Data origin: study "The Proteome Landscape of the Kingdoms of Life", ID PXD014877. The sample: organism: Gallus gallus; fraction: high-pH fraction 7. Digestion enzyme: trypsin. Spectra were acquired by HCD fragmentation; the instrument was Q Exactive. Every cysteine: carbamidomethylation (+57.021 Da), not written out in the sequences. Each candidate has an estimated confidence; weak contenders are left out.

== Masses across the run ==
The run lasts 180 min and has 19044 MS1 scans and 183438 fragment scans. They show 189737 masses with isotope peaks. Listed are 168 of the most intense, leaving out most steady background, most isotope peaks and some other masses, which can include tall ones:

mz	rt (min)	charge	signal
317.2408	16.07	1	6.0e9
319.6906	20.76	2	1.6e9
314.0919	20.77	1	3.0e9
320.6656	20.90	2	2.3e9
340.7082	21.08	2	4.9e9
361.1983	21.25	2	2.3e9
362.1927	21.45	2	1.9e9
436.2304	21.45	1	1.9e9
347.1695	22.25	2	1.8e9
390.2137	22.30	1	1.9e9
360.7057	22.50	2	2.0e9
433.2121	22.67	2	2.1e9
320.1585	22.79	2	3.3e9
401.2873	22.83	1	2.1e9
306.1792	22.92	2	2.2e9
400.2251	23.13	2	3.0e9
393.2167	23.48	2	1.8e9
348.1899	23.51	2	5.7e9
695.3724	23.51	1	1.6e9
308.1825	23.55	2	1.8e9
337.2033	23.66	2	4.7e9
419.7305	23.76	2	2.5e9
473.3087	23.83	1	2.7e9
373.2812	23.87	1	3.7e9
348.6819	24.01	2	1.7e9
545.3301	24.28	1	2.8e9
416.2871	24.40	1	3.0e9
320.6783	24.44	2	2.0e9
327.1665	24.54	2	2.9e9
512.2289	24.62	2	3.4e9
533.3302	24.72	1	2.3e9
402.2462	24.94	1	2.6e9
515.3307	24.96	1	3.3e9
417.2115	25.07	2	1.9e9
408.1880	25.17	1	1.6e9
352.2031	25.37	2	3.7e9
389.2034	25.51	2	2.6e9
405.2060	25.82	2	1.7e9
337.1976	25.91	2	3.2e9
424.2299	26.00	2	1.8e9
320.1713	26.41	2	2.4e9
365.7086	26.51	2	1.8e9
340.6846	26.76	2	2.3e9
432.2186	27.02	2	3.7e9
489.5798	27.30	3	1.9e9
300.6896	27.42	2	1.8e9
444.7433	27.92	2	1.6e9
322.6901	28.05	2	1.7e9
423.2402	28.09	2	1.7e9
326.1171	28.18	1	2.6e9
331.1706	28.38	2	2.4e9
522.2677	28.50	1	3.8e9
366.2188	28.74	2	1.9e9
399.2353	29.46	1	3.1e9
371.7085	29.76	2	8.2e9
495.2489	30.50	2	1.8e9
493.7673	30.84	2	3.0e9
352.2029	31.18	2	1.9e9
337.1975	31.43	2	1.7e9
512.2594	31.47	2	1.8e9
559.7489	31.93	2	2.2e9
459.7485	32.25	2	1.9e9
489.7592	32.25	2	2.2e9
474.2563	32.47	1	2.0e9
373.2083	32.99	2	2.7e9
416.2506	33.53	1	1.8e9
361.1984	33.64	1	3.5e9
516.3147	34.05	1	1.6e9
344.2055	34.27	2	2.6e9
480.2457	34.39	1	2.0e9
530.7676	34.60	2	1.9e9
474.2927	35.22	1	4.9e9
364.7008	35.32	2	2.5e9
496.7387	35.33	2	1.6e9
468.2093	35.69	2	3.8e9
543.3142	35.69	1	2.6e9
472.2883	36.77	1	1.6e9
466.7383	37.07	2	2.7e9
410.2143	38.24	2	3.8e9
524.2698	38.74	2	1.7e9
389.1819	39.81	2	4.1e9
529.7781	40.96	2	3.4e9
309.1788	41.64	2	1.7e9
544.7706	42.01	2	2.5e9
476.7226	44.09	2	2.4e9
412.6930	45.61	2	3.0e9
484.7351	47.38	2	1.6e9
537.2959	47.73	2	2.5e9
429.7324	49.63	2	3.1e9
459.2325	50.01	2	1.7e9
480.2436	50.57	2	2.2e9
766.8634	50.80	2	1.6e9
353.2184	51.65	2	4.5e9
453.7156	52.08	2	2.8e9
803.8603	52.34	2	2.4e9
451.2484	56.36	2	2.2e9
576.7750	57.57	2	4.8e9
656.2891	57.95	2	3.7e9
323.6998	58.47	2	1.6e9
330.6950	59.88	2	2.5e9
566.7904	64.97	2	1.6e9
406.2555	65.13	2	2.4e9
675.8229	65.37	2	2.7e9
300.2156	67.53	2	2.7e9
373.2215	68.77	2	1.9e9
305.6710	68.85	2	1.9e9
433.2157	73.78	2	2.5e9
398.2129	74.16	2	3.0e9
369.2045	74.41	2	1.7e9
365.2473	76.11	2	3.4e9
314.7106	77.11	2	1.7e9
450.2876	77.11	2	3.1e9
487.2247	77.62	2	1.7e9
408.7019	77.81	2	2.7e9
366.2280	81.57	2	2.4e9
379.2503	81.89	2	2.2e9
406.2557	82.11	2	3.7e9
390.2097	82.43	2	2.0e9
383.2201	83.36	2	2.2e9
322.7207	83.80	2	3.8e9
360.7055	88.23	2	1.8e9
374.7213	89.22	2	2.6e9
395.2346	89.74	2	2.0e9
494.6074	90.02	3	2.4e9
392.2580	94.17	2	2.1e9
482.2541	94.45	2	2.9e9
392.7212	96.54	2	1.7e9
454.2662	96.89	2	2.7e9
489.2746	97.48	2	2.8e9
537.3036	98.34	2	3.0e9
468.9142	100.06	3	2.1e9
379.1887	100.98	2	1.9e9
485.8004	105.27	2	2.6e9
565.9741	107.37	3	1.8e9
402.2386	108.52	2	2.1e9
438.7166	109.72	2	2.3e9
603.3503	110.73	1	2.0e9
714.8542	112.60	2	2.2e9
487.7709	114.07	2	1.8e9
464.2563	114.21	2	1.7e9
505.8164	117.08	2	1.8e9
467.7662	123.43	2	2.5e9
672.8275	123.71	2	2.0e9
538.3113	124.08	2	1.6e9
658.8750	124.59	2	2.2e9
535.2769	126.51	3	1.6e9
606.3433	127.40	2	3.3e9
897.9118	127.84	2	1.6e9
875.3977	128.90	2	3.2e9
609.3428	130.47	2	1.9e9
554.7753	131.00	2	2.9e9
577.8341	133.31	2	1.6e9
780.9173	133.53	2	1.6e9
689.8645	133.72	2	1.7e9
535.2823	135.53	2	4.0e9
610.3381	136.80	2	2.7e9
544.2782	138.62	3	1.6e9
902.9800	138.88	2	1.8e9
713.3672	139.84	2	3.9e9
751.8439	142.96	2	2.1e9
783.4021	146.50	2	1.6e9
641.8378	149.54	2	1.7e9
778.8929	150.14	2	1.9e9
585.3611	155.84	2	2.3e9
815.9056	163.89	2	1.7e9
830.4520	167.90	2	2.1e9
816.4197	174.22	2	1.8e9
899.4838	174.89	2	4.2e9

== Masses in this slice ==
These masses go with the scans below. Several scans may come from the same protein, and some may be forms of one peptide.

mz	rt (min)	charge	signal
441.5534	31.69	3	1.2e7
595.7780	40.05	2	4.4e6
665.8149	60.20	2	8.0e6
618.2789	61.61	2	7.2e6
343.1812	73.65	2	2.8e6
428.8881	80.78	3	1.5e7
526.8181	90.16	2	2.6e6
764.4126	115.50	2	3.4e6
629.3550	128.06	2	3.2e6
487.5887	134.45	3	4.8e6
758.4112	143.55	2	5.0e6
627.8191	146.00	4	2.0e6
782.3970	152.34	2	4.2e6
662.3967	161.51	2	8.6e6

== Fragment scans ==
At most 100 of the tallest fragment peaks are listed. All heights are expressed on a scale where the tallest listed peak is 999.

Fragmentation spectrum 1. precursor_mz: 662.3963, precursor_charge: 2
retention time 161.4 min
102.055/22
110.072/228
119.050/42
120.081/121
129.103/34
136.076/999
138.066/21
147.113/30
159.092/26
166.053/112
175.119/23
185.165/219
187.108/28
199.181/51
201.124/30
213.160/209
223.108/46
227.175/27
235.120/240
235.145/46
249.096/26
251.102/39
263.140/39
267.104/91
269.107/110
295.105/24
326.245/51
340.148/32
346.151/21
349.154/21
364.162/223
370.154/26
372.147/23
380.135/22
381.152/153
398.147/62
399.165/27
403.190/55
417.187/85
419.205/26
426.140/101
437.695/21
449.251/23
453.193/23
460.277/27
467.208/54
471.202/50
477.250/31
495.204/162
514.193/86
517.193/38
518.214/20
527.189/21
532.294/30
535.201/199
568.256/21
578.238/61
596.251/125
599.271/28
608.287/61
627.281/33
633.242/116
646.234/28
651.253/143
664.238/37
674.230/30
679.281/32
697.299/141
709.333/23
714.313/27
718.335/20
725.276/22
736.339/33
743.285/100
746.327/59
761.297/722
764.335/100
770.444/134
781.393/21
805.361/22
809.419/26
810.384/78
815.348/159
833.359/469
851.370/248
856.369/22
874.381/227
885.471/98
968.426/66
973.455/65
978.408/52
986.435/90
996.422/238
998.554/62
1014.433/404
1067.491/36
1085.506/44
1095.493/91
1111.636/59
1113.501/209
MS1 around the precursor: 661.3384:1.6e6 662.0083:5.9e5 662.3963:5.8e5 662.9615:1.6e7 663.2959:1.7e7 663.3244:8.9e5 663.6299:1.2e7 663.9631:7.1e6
Best candidate: VLLIDPNVLEAK (90%)
Peak annotations: imm E (102.055); y1-H2O (129.103); y1 (147.113); a2 (185.165); y2-NH3 (201.124); b2 (213.160); b3 (326.245); y4 (460.277); y7 (770.444); y8 (885.471); y9 (998.554); y10 (1111.636)
Probably co-isolated: HPWDDISYVLPEHMTM[Oxidation], charge 3, m/z 662.96; its peaks: y1 (166.053); b2 (235.120); y2 (267.104); y4 (535.201); b5 (651.253); y6 (761.297); b6 (764.335); b7 (851.370); y7 (874.381); y8 (973.455); b8 (1014.433); b9 (1113.501)

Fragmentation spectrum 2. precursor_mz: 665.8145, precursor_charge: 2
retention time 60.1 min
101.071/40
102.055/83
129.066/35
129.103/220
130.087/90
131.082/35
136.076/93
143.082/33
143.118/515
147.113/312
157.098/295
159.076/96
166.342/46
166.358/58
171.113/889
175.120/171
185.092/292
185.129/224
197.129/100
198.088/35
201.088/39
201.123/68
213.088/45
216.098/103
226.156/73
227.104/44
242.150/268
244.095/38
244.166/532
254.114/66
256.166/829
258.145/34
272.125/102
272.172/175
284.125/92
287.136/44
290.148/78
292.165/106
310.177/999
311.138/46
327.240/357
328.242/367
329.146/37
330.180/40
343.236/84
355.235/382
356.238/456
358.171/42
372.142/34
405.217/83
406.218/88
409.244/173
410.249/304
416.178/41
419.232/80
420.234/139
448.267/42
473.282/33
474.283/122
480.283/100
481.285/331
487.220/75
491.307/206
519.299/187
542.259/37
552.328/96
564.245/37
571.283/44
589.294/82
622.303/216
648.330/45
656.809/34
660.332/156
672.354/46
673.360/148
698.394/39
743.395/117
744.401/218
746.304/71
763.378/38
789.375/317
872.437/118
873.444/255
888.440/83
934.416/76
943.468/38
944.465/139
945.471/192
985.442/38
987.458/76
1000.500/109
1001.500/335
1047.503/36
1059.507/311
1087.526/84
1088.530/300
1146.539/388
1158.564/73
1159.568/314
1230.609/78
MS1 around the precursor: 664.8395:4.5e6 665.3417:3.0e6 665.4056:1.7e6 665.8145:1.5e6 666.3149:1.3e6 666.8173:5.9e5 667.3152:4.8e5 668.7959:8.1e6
Best candidate: SPSGGGVEAAVEDR (99%)
Peak annotations: imm E (102.055); a2 (157.098); y1 (175.120); b2 (185.092); b3-H2O (254.114); b3 (272.125); y2 (290.148); b4-H2O (311.138); b4 (329.146); b7 (542.259); y5-H2O (571.283); y5 (589.294); y13++ (622.303); precursor-H2O++ (656.809); y6 (660.332); y7 (789.375); y8 (888.440); y9 (945.471); y11 (1059.507); y12 (1146.539)
Probably co-isolated: VAASGAEAAEEVPK, charge 2, m/z 664.84; its peaks: y1 (147.113); b2 (171.113); b3 (242.150); y2 (244.166); y3 (343.236); y6 (672.354); y7 (743.395); y8 (872.437); y9 (943.468); y10 (1000.500); y11 (1087.526); y12 (1158.564)

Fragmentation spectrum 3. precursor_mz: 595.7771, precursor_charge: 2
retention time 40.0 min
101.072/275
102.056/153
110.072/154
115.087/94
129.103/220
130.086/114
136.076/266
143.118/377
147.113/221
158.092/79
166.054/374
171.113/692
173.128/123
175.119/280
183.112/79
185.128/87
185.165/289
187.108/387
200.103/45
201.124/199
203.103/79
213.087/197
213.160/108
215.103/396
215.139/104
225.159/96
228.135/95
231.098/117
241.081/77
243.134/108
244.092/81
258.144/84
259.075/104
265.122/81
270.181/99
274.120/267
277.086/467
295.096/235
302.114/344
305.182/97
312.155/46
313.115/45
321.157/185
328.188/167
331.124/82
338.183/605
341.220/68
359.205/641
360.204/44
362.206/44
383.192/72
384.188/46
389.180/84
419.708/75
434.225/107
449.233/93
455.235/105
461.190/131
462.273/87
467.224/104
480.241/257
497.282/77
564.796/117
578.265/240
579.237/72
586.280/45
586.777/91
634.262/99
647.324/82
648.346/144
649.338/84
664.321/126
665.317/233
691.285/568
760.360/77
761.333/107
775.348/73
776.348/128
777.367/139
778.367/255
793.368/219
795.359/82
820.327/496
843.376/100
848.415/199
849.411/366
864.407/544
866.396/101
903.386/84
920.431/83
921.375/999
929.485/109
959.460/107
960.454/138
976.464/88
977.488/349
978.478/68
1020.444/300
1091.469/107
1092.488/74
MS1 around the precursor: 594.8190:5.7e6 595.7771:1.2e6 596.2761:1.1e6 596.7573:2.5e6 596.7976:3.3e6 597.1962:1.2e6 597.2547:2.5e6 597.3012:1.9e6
Best candidate: VAVTEGCDPSR (99%)
Peak annotations: imm E (102.056); a2 (143.118); y1-NH3 (158.092); b2 (171.113); y1 (175.119); b3 (270.181); y3 (359.205); y8++ (461.190); precursor-H2O++ (586.777); y5 (634.262); y6 (691.285); y7 (820.327); y8 (921.375); y9 (1020.444)
Probably co-isolated: IEDHVNSAAANTEEGTK, charge 3, m/z 595.95; its peaks: y1 (147.113); b2 (243.134); y3 (305.182); y4 (434.225); y6 (664.321); y9 (920.431)

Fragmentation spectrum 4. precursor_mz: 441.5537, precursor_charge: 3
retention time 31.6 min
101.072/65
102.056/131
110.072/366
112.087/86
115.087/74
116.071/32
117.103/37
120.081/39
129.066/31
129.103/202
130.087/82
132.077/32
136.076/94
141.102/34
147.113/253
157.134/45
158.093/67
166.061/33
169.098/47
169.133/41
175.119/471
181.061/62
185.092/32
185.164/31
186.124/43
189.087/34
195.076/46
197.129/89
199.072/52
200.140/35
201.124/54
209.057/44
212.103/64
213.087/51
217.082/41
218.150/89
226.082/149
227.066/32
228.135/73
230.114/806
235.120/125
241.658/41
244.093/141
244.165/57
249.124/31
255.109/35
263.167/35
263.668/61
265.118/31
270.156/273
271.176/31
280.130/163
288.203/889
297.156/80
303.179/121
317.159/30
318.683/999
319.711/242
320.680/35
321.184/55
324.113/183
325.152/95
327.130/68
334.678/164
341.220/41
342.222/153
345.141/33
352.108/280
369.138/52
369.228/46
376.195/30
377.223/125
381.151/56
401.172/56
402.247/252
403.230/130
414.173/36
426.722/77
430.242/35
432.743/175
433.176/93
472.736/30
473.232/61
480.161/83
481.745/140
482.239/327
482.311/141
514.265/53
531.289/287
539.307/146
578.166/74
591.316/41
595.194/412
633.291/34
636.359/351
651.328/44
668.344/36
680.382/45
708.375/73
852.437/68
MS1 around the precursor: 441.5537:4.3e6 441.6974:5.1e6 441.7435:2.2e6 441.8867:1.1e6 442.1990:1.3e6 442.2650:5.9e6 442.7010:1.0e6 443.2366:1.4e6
Best candidate: ENVQTDPHVQR (99%)
Peak annotations: imm Q (101.072); a1 (102.056); imm H (110.072); imm R-NH3 (112.087); y1-NH3 (158.093); y1 (175.119); b2-H2O (226.082); b2-NH3 (227.066); b2 (244.093); y4++ (270.156); y2 (303.179); y5++ (318.683); b3-H2O (325.152); internal QTD-H2O (327.130); internal QTD (345.141); y6++ (376.195); y3 (402.247); y7++ (426.722); y8-H2O++ (481.745); y8-NH3++ (482.239); y4 (539.307); y5 (636.359); y7 (852.437)

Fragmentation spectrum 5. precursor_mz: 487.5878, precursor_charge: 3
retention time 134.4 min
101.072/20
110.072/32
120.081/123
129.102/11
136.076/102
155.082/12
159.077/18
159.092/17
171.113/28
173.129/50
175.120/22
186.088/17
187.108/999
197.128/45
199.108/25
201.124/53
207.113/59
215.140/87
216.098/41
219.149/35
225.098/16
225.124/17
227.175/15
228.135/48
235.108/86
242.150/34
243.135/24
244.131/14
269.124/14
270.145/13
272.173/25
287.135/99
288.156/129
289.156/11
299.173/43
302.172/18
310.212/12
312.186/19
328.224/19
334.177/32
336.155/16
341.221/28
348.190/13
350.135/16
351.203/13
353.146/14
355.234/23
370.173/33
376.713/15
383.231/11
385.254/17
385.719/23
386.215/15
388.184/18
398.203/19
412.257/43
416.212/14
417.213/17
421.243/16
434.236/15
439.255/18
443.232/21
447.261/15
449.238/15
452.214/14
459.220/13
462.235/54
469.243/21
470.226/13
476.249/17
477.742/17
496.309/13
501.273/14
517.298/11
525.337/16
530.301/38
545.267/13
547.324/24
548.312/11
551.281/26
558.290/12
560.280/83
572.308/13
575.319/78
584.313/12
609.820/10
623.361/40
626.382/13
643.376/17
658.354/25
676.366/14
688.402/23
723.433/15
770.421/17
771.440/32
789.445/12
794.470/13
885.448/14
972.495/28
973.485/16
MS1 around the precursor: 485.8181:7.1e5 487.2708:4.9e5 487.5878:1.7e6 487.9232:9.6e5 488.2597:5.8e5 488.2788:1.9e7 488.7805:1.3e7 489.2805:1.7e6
Best candidate: ELVFSDFHTLPR (99%)
Peak annotations: imm H (110.072); imm F (120.081); y1 (175.120); a2 (215.140); b2-H2O (225.124); b2 (243.135); y2 (272.173); y5++ (312.186); y6-H2O++ (376.713); y3 (385.254); y6++ (385.719); y7++ (443.232); y8-H2O++ (477.742); y9-H2O++ (551.281); b5-H2O (558.290); y9++ (560.280); y10++ (609.820); y5 (623.361); y6 (770.421); y7 (885.448); y8 (972.495)

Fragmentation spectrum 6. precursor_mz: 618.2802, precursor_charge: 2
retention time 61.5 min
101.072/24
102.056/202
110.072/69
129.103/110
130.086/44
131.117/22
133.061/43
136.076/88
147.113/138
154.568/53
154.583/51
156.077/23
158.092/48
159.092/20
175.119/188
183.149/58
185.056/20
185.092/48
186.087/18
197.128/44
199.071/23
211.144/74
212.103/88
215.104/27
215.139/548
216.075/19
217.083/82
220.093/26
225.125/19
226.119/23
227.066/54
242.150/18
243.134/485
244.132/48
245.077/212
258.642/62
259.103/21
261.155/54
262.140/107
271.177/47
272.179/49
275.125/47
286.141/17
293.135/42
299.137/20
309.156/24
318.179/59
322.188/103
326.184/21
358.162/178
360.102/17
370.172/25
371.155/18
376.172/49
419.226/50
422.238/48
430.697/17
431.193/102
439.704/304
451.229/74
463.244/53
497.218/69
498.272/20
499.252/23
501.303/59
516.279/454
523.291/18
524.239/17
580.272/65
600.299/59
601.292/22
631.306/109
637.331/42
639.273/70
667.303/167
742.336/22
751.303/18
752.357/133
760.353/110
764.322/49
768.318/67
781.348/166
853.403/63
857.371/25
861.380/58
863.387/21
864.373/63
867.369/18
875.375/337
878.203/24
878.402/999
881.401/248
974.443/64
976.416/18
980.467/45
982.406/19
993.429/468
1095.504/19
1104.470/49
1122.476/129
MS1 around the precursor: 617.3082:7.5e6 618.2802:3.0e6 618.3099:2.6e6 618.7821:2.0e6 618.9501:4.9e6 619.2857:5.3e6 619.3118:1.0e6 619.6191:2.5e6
Best candidate: LEDPNSEEFR (99%)
Peak annotations: imm E (102.056); y1-NH3 (158.092); y1 (175.119); internal SE-H2O (199.071); internal PN (212.103); a2 (215.139); internal SE (217.083); b2-H2O (225.125); internal ED-H2O (227.066); b2 (243.134); internal ED (245.077); internal PNS (299.137); y2 (322.188); b3 (358.162); y7-H2O++ (430.697); y7-NH3++ (431.193); y7++ (439.704); y3 (451.229); y8++ (497.218); y4 (580.272); y5 (667.303); y6-NH3 (764.322); y6 (781.348); y7-NH3 (861.380); y7 (878.402); y8 (993.429); y9-H2O (1104.470); y9 (1122.476)
Probably co-isolated: LPPNTNDEVDEDPTGNK, charge 3, m/z 618.95; its peaks: y1 (147.113); b2 (211.144); y2 (261.155); y3 (318.179); y4 (419.226); b4 (422.238); y5 (516.279); b5 (523.291); y6 (631.306); b6 (637.331); b7 (752.357); y7 (760.353); y8 (875.375); b8 (881.401); y9 (974.443); b9 (980.467); b10 (1095.504)

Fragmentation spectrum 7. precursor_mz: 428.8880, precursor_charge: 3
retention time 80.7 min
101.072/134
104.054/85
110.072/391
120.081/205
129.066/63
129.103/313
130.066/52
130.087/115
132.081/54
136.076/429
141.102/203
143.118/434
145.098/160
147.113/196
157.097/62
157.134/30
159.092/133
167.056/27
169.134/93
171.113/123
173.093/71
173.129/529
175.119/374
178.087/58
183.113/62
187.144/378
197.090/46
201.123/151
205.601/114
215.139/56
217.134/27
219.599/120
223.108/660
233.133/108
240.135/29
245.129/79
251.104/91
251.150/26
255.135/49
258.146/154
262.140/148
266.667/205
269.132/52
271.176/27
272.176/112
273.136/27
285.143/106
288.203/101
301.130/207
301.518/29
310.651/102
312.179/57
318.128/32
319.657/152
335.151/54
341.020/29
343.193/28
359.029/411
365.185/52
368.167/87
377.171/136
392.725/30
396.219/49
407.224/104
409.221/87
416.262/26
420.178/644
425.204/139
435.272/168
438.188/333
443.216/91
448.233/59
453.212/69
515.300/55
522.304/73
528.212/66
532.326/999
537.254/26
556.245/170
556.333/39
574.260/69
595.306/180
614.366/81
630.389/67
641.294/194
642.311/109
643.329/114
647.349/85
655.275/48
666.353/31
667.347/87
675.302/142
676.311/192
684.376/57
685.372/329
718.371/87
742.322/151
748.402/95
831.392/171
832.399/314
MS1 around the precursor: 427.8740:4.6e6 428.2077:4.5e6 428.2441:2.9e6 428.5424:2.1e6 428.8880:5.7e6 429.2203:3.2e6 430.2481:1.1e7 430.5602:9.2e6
Best candidate: HYHVTDPFIR (99%)
Peak annotations: imm H (110.072); imm F (120.081); imm Y (136.076); y1 (175.119); b3++ (219.599); y4++ (266.667); b4++ (269.132); y2-NH3 (271.176); a2 (273.136); y2 (288.203); b2 (301.130); b5-H2O++ (310.651); b5++ (319.657); b6-H2O++ (368.167); b6++ (377.171); b3-H2O (420.178); y3 (435.272); b3 (438.188); internal HVTD (453.212); y4-NH3 (515.300); y4 (532.326); b4 (537.254); y5 (647.349); y6 (748.402)

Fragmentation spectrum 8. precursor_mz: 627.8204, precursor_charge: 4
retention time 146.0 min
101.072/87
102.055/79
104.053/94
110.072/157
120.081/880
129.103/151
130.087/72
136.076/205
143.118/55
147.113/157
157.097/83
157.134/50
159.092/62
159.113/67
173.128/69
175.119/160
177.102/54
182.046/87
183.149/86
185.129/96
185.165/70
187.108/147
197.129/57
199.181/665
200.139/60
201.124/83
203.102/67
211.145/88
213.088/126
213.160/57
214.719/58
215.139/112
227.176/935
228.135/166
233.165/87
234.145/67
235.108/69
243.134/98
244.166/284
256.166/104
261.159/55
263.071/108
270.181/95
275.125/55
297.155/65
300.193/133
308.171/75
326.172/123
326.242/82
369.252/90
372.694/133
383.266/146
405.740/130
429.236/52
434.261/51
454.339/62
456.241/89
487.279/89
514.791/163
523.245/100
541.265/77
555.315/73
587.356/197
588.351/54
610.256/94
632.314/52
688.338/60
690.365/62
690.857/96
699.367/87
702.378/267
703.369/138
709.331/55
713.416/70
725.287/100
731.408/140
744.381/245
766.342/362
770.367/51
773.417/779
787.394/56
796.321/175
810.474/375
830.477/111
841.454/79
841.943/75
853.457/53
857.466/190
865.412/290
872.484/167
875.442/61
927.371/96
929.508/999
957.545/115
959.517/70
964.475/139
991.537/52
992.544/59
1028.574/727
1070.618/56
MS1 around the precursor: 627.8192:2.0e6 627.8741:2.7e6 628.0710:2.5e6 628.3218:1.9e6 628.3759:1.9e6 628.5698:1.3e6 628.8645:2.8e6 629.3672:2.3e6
Best candidate: HHVIQELPLDNTFVVGCDSLSK (99%)
Peak annotations: imm Q (101.072); imm E (102.055); imm H (110.072); imm F (120.081); y1-H2O (129.103); y1-NH3 (130.087); y1 (147.113); y2 (234.145); internal VVG (256.166); b2 (275.125); b5++ (308.171); internal PLD (326.172); b6++ (372.694); b7++ (429.236); y4 (434.261); b4 (487.279); internal PLDNT (541.265); b12-H2O++ (690.365); b12-NH3++ (690.857); b12++ (699.367); b6 (744.381); y7 (766.342); b7 (857.466); y8 (865.412); y9 (964.475)
Probably co-isolated: LLVGVADGELLR, charge 2, m/z 627.87; its peaks: y1 (175.119); b2 (227.176); b3 (326.242); b4 (383.266); y5 (587.356); y6 (702.378); y7 (773.417); y8 (872.484); y9 (929.508); y10 (1028.574)

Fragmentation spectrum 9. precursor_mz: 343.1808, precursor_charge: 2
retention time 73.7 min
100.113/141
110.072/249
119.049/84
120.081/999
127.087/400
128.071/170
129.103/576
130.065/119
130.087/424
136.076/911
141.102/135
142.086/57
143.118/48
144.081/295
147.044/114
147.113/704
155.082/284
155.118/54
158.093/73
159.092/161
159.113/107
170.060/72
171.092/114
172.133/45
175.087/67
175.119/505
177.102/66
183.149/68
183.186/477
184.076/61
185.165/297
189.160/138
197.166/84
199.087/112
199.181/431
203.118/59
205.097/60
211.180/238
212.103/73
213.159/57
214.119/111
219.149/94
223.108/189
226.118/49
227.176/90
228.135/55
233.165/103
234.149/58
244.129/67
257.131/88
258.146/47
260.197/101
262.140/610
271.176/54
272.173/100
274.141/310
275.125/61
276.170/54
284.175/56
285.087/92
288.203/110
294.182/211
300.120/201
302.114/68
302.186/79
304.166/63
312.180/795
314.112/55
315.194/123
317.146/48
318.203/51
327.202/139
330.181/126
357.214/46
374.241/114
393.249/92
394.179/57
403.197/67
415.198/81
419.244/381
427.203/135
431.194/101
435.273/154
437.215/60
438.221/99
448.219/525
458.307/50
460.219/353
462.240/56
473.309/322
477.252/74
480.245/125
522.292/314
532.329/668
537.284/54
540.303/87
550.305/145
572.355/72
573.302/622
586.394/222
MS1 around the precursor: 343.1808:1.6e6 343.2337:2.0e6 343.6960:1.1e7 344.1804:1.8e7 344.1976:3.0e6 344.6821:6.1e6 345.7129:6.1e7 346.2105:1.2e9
Best candidate: no confident match

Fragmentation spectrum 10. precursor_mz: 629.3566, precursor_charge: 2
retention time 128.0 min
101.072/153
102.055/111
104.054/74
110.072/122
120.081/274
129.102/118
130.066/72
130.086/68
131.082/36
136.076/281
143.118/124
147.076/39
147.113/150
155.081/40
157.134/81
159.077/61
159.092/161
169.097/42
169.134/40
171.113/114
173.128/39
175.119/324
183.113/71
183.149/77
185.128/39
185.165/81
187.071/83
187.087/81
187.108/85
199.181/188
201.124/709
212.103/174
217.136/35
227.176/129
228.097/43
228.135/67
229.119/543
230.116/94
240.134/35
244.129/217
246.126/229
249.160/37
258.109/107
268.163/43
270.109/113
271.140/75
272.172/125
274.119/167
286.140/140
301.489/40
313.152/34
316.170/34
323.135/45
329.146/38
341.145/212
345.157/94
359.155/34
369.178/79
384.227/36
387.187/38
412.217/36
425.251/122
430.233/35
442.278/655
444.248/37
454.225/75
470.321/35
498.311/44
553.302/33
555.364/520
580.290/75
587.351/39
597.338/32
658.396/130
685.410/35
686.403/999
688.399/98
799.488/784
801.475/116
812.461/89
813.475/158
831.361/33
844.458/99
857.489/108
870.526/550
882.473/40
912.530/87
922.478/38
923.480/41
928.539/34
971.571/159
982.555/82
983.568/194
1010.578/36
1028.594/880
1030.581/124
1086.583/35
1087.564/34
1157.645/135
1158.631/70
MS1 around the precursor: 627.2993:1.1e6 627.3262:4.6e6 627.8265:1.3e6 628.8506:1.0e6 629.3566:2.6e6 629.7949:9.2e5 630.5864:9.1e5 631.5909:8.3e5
Best candidate: VEGTALMLPAVR at M+1 (99%)
Peak annotations: imm E (102.055); imm M (104.054); internal GT-CO (131.082); internal AV-CO (143.118); internal AL-CO (157.134); internal GT (159.077); internal PA (169.097); internal AV (171.113); y1 (175.119); internal AL (185.128); internal EG (187.071); a2 (201.124); internal GTA-H2O (212.103); b2 (229.119); internal GTA (230.116); b3 (286.140); internal ALM (316.170); internal EGTA (359.155); b4-H2O (369.178); b4 (387.187); y4-NH3 (425.251); y4 (442.278); b6-H2O (553.302); y5 (555.364); y6 (686.403); y7 (799.488); y8 (870.526); y9 (971.571); y10-H2O (1010.578); y10 (1028.594); y11 (1157.645)

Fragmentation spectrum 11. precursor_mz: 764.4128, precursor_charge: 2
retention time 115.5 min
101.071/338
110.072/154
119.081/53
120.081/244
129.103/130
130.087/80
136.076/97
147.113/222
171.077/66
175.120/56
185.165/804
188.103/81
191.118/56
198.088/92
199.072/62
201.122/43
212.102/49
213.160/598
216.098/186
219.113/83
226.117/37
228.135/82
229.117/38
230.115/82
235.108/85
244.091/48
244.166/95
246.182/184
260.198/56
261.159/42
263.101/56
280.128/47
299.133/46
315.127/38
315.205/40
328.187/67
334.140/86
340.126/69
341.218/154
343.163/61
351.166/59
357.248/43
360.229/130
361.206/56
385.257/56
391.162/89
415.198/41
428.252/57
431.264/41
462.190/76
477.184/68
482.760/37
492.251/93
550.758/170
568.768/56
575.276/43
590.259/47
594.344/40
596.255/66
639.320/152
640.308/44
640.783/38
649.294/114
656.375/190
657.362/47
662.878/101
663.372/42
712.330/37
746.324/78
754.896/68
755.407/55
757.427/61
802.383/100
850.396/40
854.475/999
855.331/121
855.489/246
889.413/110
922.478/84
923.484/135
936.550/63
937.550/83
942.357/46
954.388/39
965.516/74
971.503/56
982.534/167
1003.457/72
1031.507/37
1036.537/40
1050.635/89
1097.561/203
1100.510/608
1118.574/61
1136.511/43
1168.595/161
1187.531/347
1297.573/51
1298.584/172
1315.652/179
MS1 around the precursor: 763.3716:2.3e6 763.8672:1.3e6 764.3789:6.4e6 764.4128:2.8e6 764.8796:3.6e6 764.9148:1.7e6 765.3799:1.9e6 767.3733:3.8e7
Best candidate: VLFADQPTPSSPIR (99%)
Peak annotations: imm Q (101.071); imm F (120.081); y1 (175.120); a2 (185.165); b2 (213.160); internal FAD (334.140); b3 (360.229); y3 (385.257); b4 (431.264); y9-H2O++ (482.760); y6 (656.375); precursor-H2O++ (755.407); y7 (757.427); y8 (854.475); y9-NH3 (965.516); y9 (982.534); y10 (1097.561); y11 (1168.595)

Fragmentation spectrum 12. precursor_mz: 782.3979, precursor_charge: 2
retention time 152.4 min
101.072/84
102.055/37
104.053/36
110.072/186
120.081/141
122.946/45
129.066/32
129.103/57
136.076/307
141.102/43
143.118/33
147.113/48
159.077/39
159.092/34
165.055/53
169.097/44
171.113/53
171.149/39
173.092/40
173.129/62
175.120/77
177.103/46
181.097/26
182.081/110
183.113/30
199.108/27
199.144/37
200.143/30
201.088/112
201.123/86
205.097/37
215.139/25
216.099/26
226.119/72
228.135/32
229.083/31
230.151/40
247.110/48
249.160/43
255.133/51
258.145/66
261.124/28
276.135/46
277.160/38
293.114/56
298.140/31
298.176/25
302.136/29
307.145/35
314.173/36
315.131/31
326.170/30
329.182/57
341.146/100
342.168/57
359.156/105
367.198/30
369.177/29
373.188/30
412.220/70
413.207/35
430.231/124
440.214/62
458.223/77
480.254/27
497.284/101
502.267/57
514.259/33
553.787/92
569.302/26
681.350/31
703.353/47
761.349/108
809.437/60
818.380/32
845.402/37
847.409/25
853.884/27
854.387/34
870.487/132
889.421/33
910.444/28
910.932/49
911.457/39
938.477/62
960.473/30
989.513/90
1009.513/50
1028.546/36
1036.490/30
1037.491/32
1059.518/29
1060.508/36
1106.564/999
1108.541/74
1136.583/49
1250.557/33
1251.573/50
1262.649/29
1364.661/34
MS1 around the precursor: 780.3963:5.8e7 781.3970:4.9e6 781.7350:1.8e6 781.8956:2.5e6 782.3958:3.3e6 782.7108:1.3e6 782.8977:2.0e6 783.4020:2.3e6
Best candidate: AETGVPAEFSIWTR (90%)
Peak annotations: imm E (102.055); imm F (120.081); imm W (159.092); a2 (173.092); y1 (175.120); b2 (201.088); internal TGV (258.145); internal PAE (298.140); b3 (302.136); b4-H2O (341.146); b4 (359.156); a5 (430.231); b5-H2O (440.214); b5 (458.223); y9++ (553.787); y6 (809.437); y7 (938.477); y8 (1009.513); y9 (1106.564); y11 (1262.649)

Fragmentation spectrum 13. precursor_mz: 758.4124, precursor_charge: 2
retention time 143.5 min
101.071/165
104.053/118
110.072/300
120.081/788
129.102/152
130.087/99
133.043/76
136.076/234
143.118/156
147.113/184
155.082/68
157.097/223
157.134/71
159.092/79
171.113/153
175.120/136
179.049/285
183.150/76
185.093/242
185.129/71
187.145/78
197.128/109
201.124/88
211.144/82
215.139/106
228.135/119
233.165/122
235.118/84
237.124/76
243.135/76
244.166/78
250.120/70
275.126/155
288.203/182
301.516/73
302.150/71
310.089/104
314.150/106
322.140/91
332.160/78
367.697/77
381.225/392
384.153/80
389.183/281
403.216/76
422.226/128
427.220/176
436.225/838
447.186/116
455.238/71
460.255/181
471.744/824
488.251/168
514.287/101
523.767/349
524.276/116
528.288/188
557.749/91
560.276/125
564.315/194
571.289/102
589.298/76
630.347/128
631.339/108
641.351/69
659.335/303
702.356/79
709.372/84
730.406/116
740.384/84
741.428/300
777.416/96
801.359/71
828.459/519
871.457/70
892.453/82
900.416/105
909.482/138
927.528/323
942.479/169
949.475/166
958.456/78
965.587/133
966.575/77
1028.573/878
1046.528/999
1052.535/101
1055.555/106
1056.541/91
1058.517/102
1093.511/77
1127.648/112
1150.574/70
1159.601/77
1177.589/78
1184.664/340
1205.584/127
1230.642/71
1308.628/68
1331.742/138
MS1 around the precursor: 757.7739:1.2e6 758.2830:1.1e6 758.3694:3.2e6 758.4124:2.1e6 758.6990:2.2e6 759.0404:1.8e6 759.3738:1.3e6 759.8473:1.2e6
Best candidate: SPFGVTVSPAVELGR (99%)
Peak annotations: imm F (120.081); a2 (157.097); y1 (175.120); b2 (185.093); internal PFG (302.150); b3-H2O (314.150); b3 (332.160); b4 (389.183); a5 (460.255); b5 (488.251); b6-H2O (571.289); b6 (589.298); y7 (741.428); y8 (828.459); y9 (927.528); y10 (1028.573); y11 (1127.648); y12 (1184.664); y13 (1331.742)

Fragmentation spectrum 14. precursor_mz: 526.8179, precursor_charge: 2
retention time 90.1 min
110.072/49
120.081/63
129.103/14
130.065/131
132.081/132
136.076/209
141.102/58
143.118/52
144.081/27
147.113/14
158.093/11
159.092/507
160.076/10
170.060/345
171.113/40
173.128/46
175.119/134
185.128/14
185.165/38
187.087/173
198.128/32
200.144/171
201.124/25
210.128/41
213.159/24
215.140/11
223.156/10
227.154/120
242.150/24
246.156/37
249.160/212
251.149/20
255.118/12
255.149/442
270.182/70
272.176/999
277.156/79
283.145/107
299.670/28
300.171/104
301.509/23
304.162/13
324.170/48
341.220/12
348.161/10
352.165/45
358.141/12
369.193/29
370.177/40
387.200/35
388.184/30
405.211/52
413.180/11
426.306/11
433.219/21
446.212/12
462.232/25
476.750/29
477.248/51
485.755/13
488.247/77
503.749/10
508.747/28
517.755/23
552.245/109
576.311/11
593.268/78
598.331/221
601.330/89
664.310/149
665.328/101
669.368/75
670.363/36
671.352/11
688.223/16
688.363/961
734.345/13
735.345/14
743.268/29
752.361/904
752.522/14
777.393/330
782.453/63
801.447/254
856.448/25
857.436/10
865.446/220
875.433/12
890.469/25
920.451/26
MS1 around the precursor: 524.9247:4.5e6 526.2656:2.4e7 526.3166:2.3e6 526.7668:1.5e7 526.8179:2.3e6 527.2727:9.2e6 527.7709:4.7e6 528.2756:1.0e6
Best candidate: GLVLAPAGTPR at M+1 (98%)
Peak annotations: a2 (143.118); y1-NH3 (158.093); b2 (171.113); y1 (175.119); b3 (270.182); y2 (272.176); y6++ (299.670); y6++ iso1 (300.171); y6 (598.331); y7 (669.368); y8 (782.453)

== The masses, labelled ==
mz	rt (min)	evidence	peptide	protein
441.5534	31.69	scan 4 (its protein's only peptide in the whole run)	ENVQTDPHVQR	ZYG11A (rests on one peptide)
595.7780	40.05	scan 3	VAVTEGCDPSR	Filamin (Q90WF1)
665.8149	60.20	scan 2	SPSGGGVEAAVEDR	a variant or close relative of Filamin (Q90WF1)
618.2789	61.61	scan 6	LEDPNSEEFR	HSPG2
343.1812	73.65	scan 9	unassigned	-
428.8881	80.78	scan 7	HYHVTDPFIR	WDTC1
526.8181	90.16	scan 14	GLVLAPAGTPR at M+1	HSPG2
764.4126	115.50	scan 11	VLFADQPTPSSPIR	Filamin (Q90WF1)
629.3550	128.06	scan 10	VEGTALMLPAVR at M+1	HSPG2
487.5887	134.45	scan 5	ELVFSDFHTLPR	HSPG2
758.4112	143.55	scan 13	SPFGVTVSPAVELGR	Filamin (Q90WF1)
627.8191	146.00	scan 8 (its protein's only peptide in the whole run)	HHVIQELPLDNTFVVGCDSLSK	PCDH11X (rests on one peptide)
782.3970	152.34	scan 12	AETGVPAEFSIWTR	Filamin (Q90WF1)
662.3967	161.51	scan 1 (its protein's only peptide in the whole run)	VLLIDPNVLEAK	SPAG1 (rests on one peptide)

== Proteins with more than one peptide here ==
- Scans 2, 3, 11, 12 and 13: 5 peptides of Filamin (Q90WF1) or of its close relatives.
- Scans 5, 6, 10 and 14: 4 peptides of Basement membrane-specific heparan sulfate proteoglycan core protein (HSPG2, A0A8V0Z3S9). These scans cover residues 101-110, 962-973, 3415-3426 and 4137-4147 of its 4167 residues.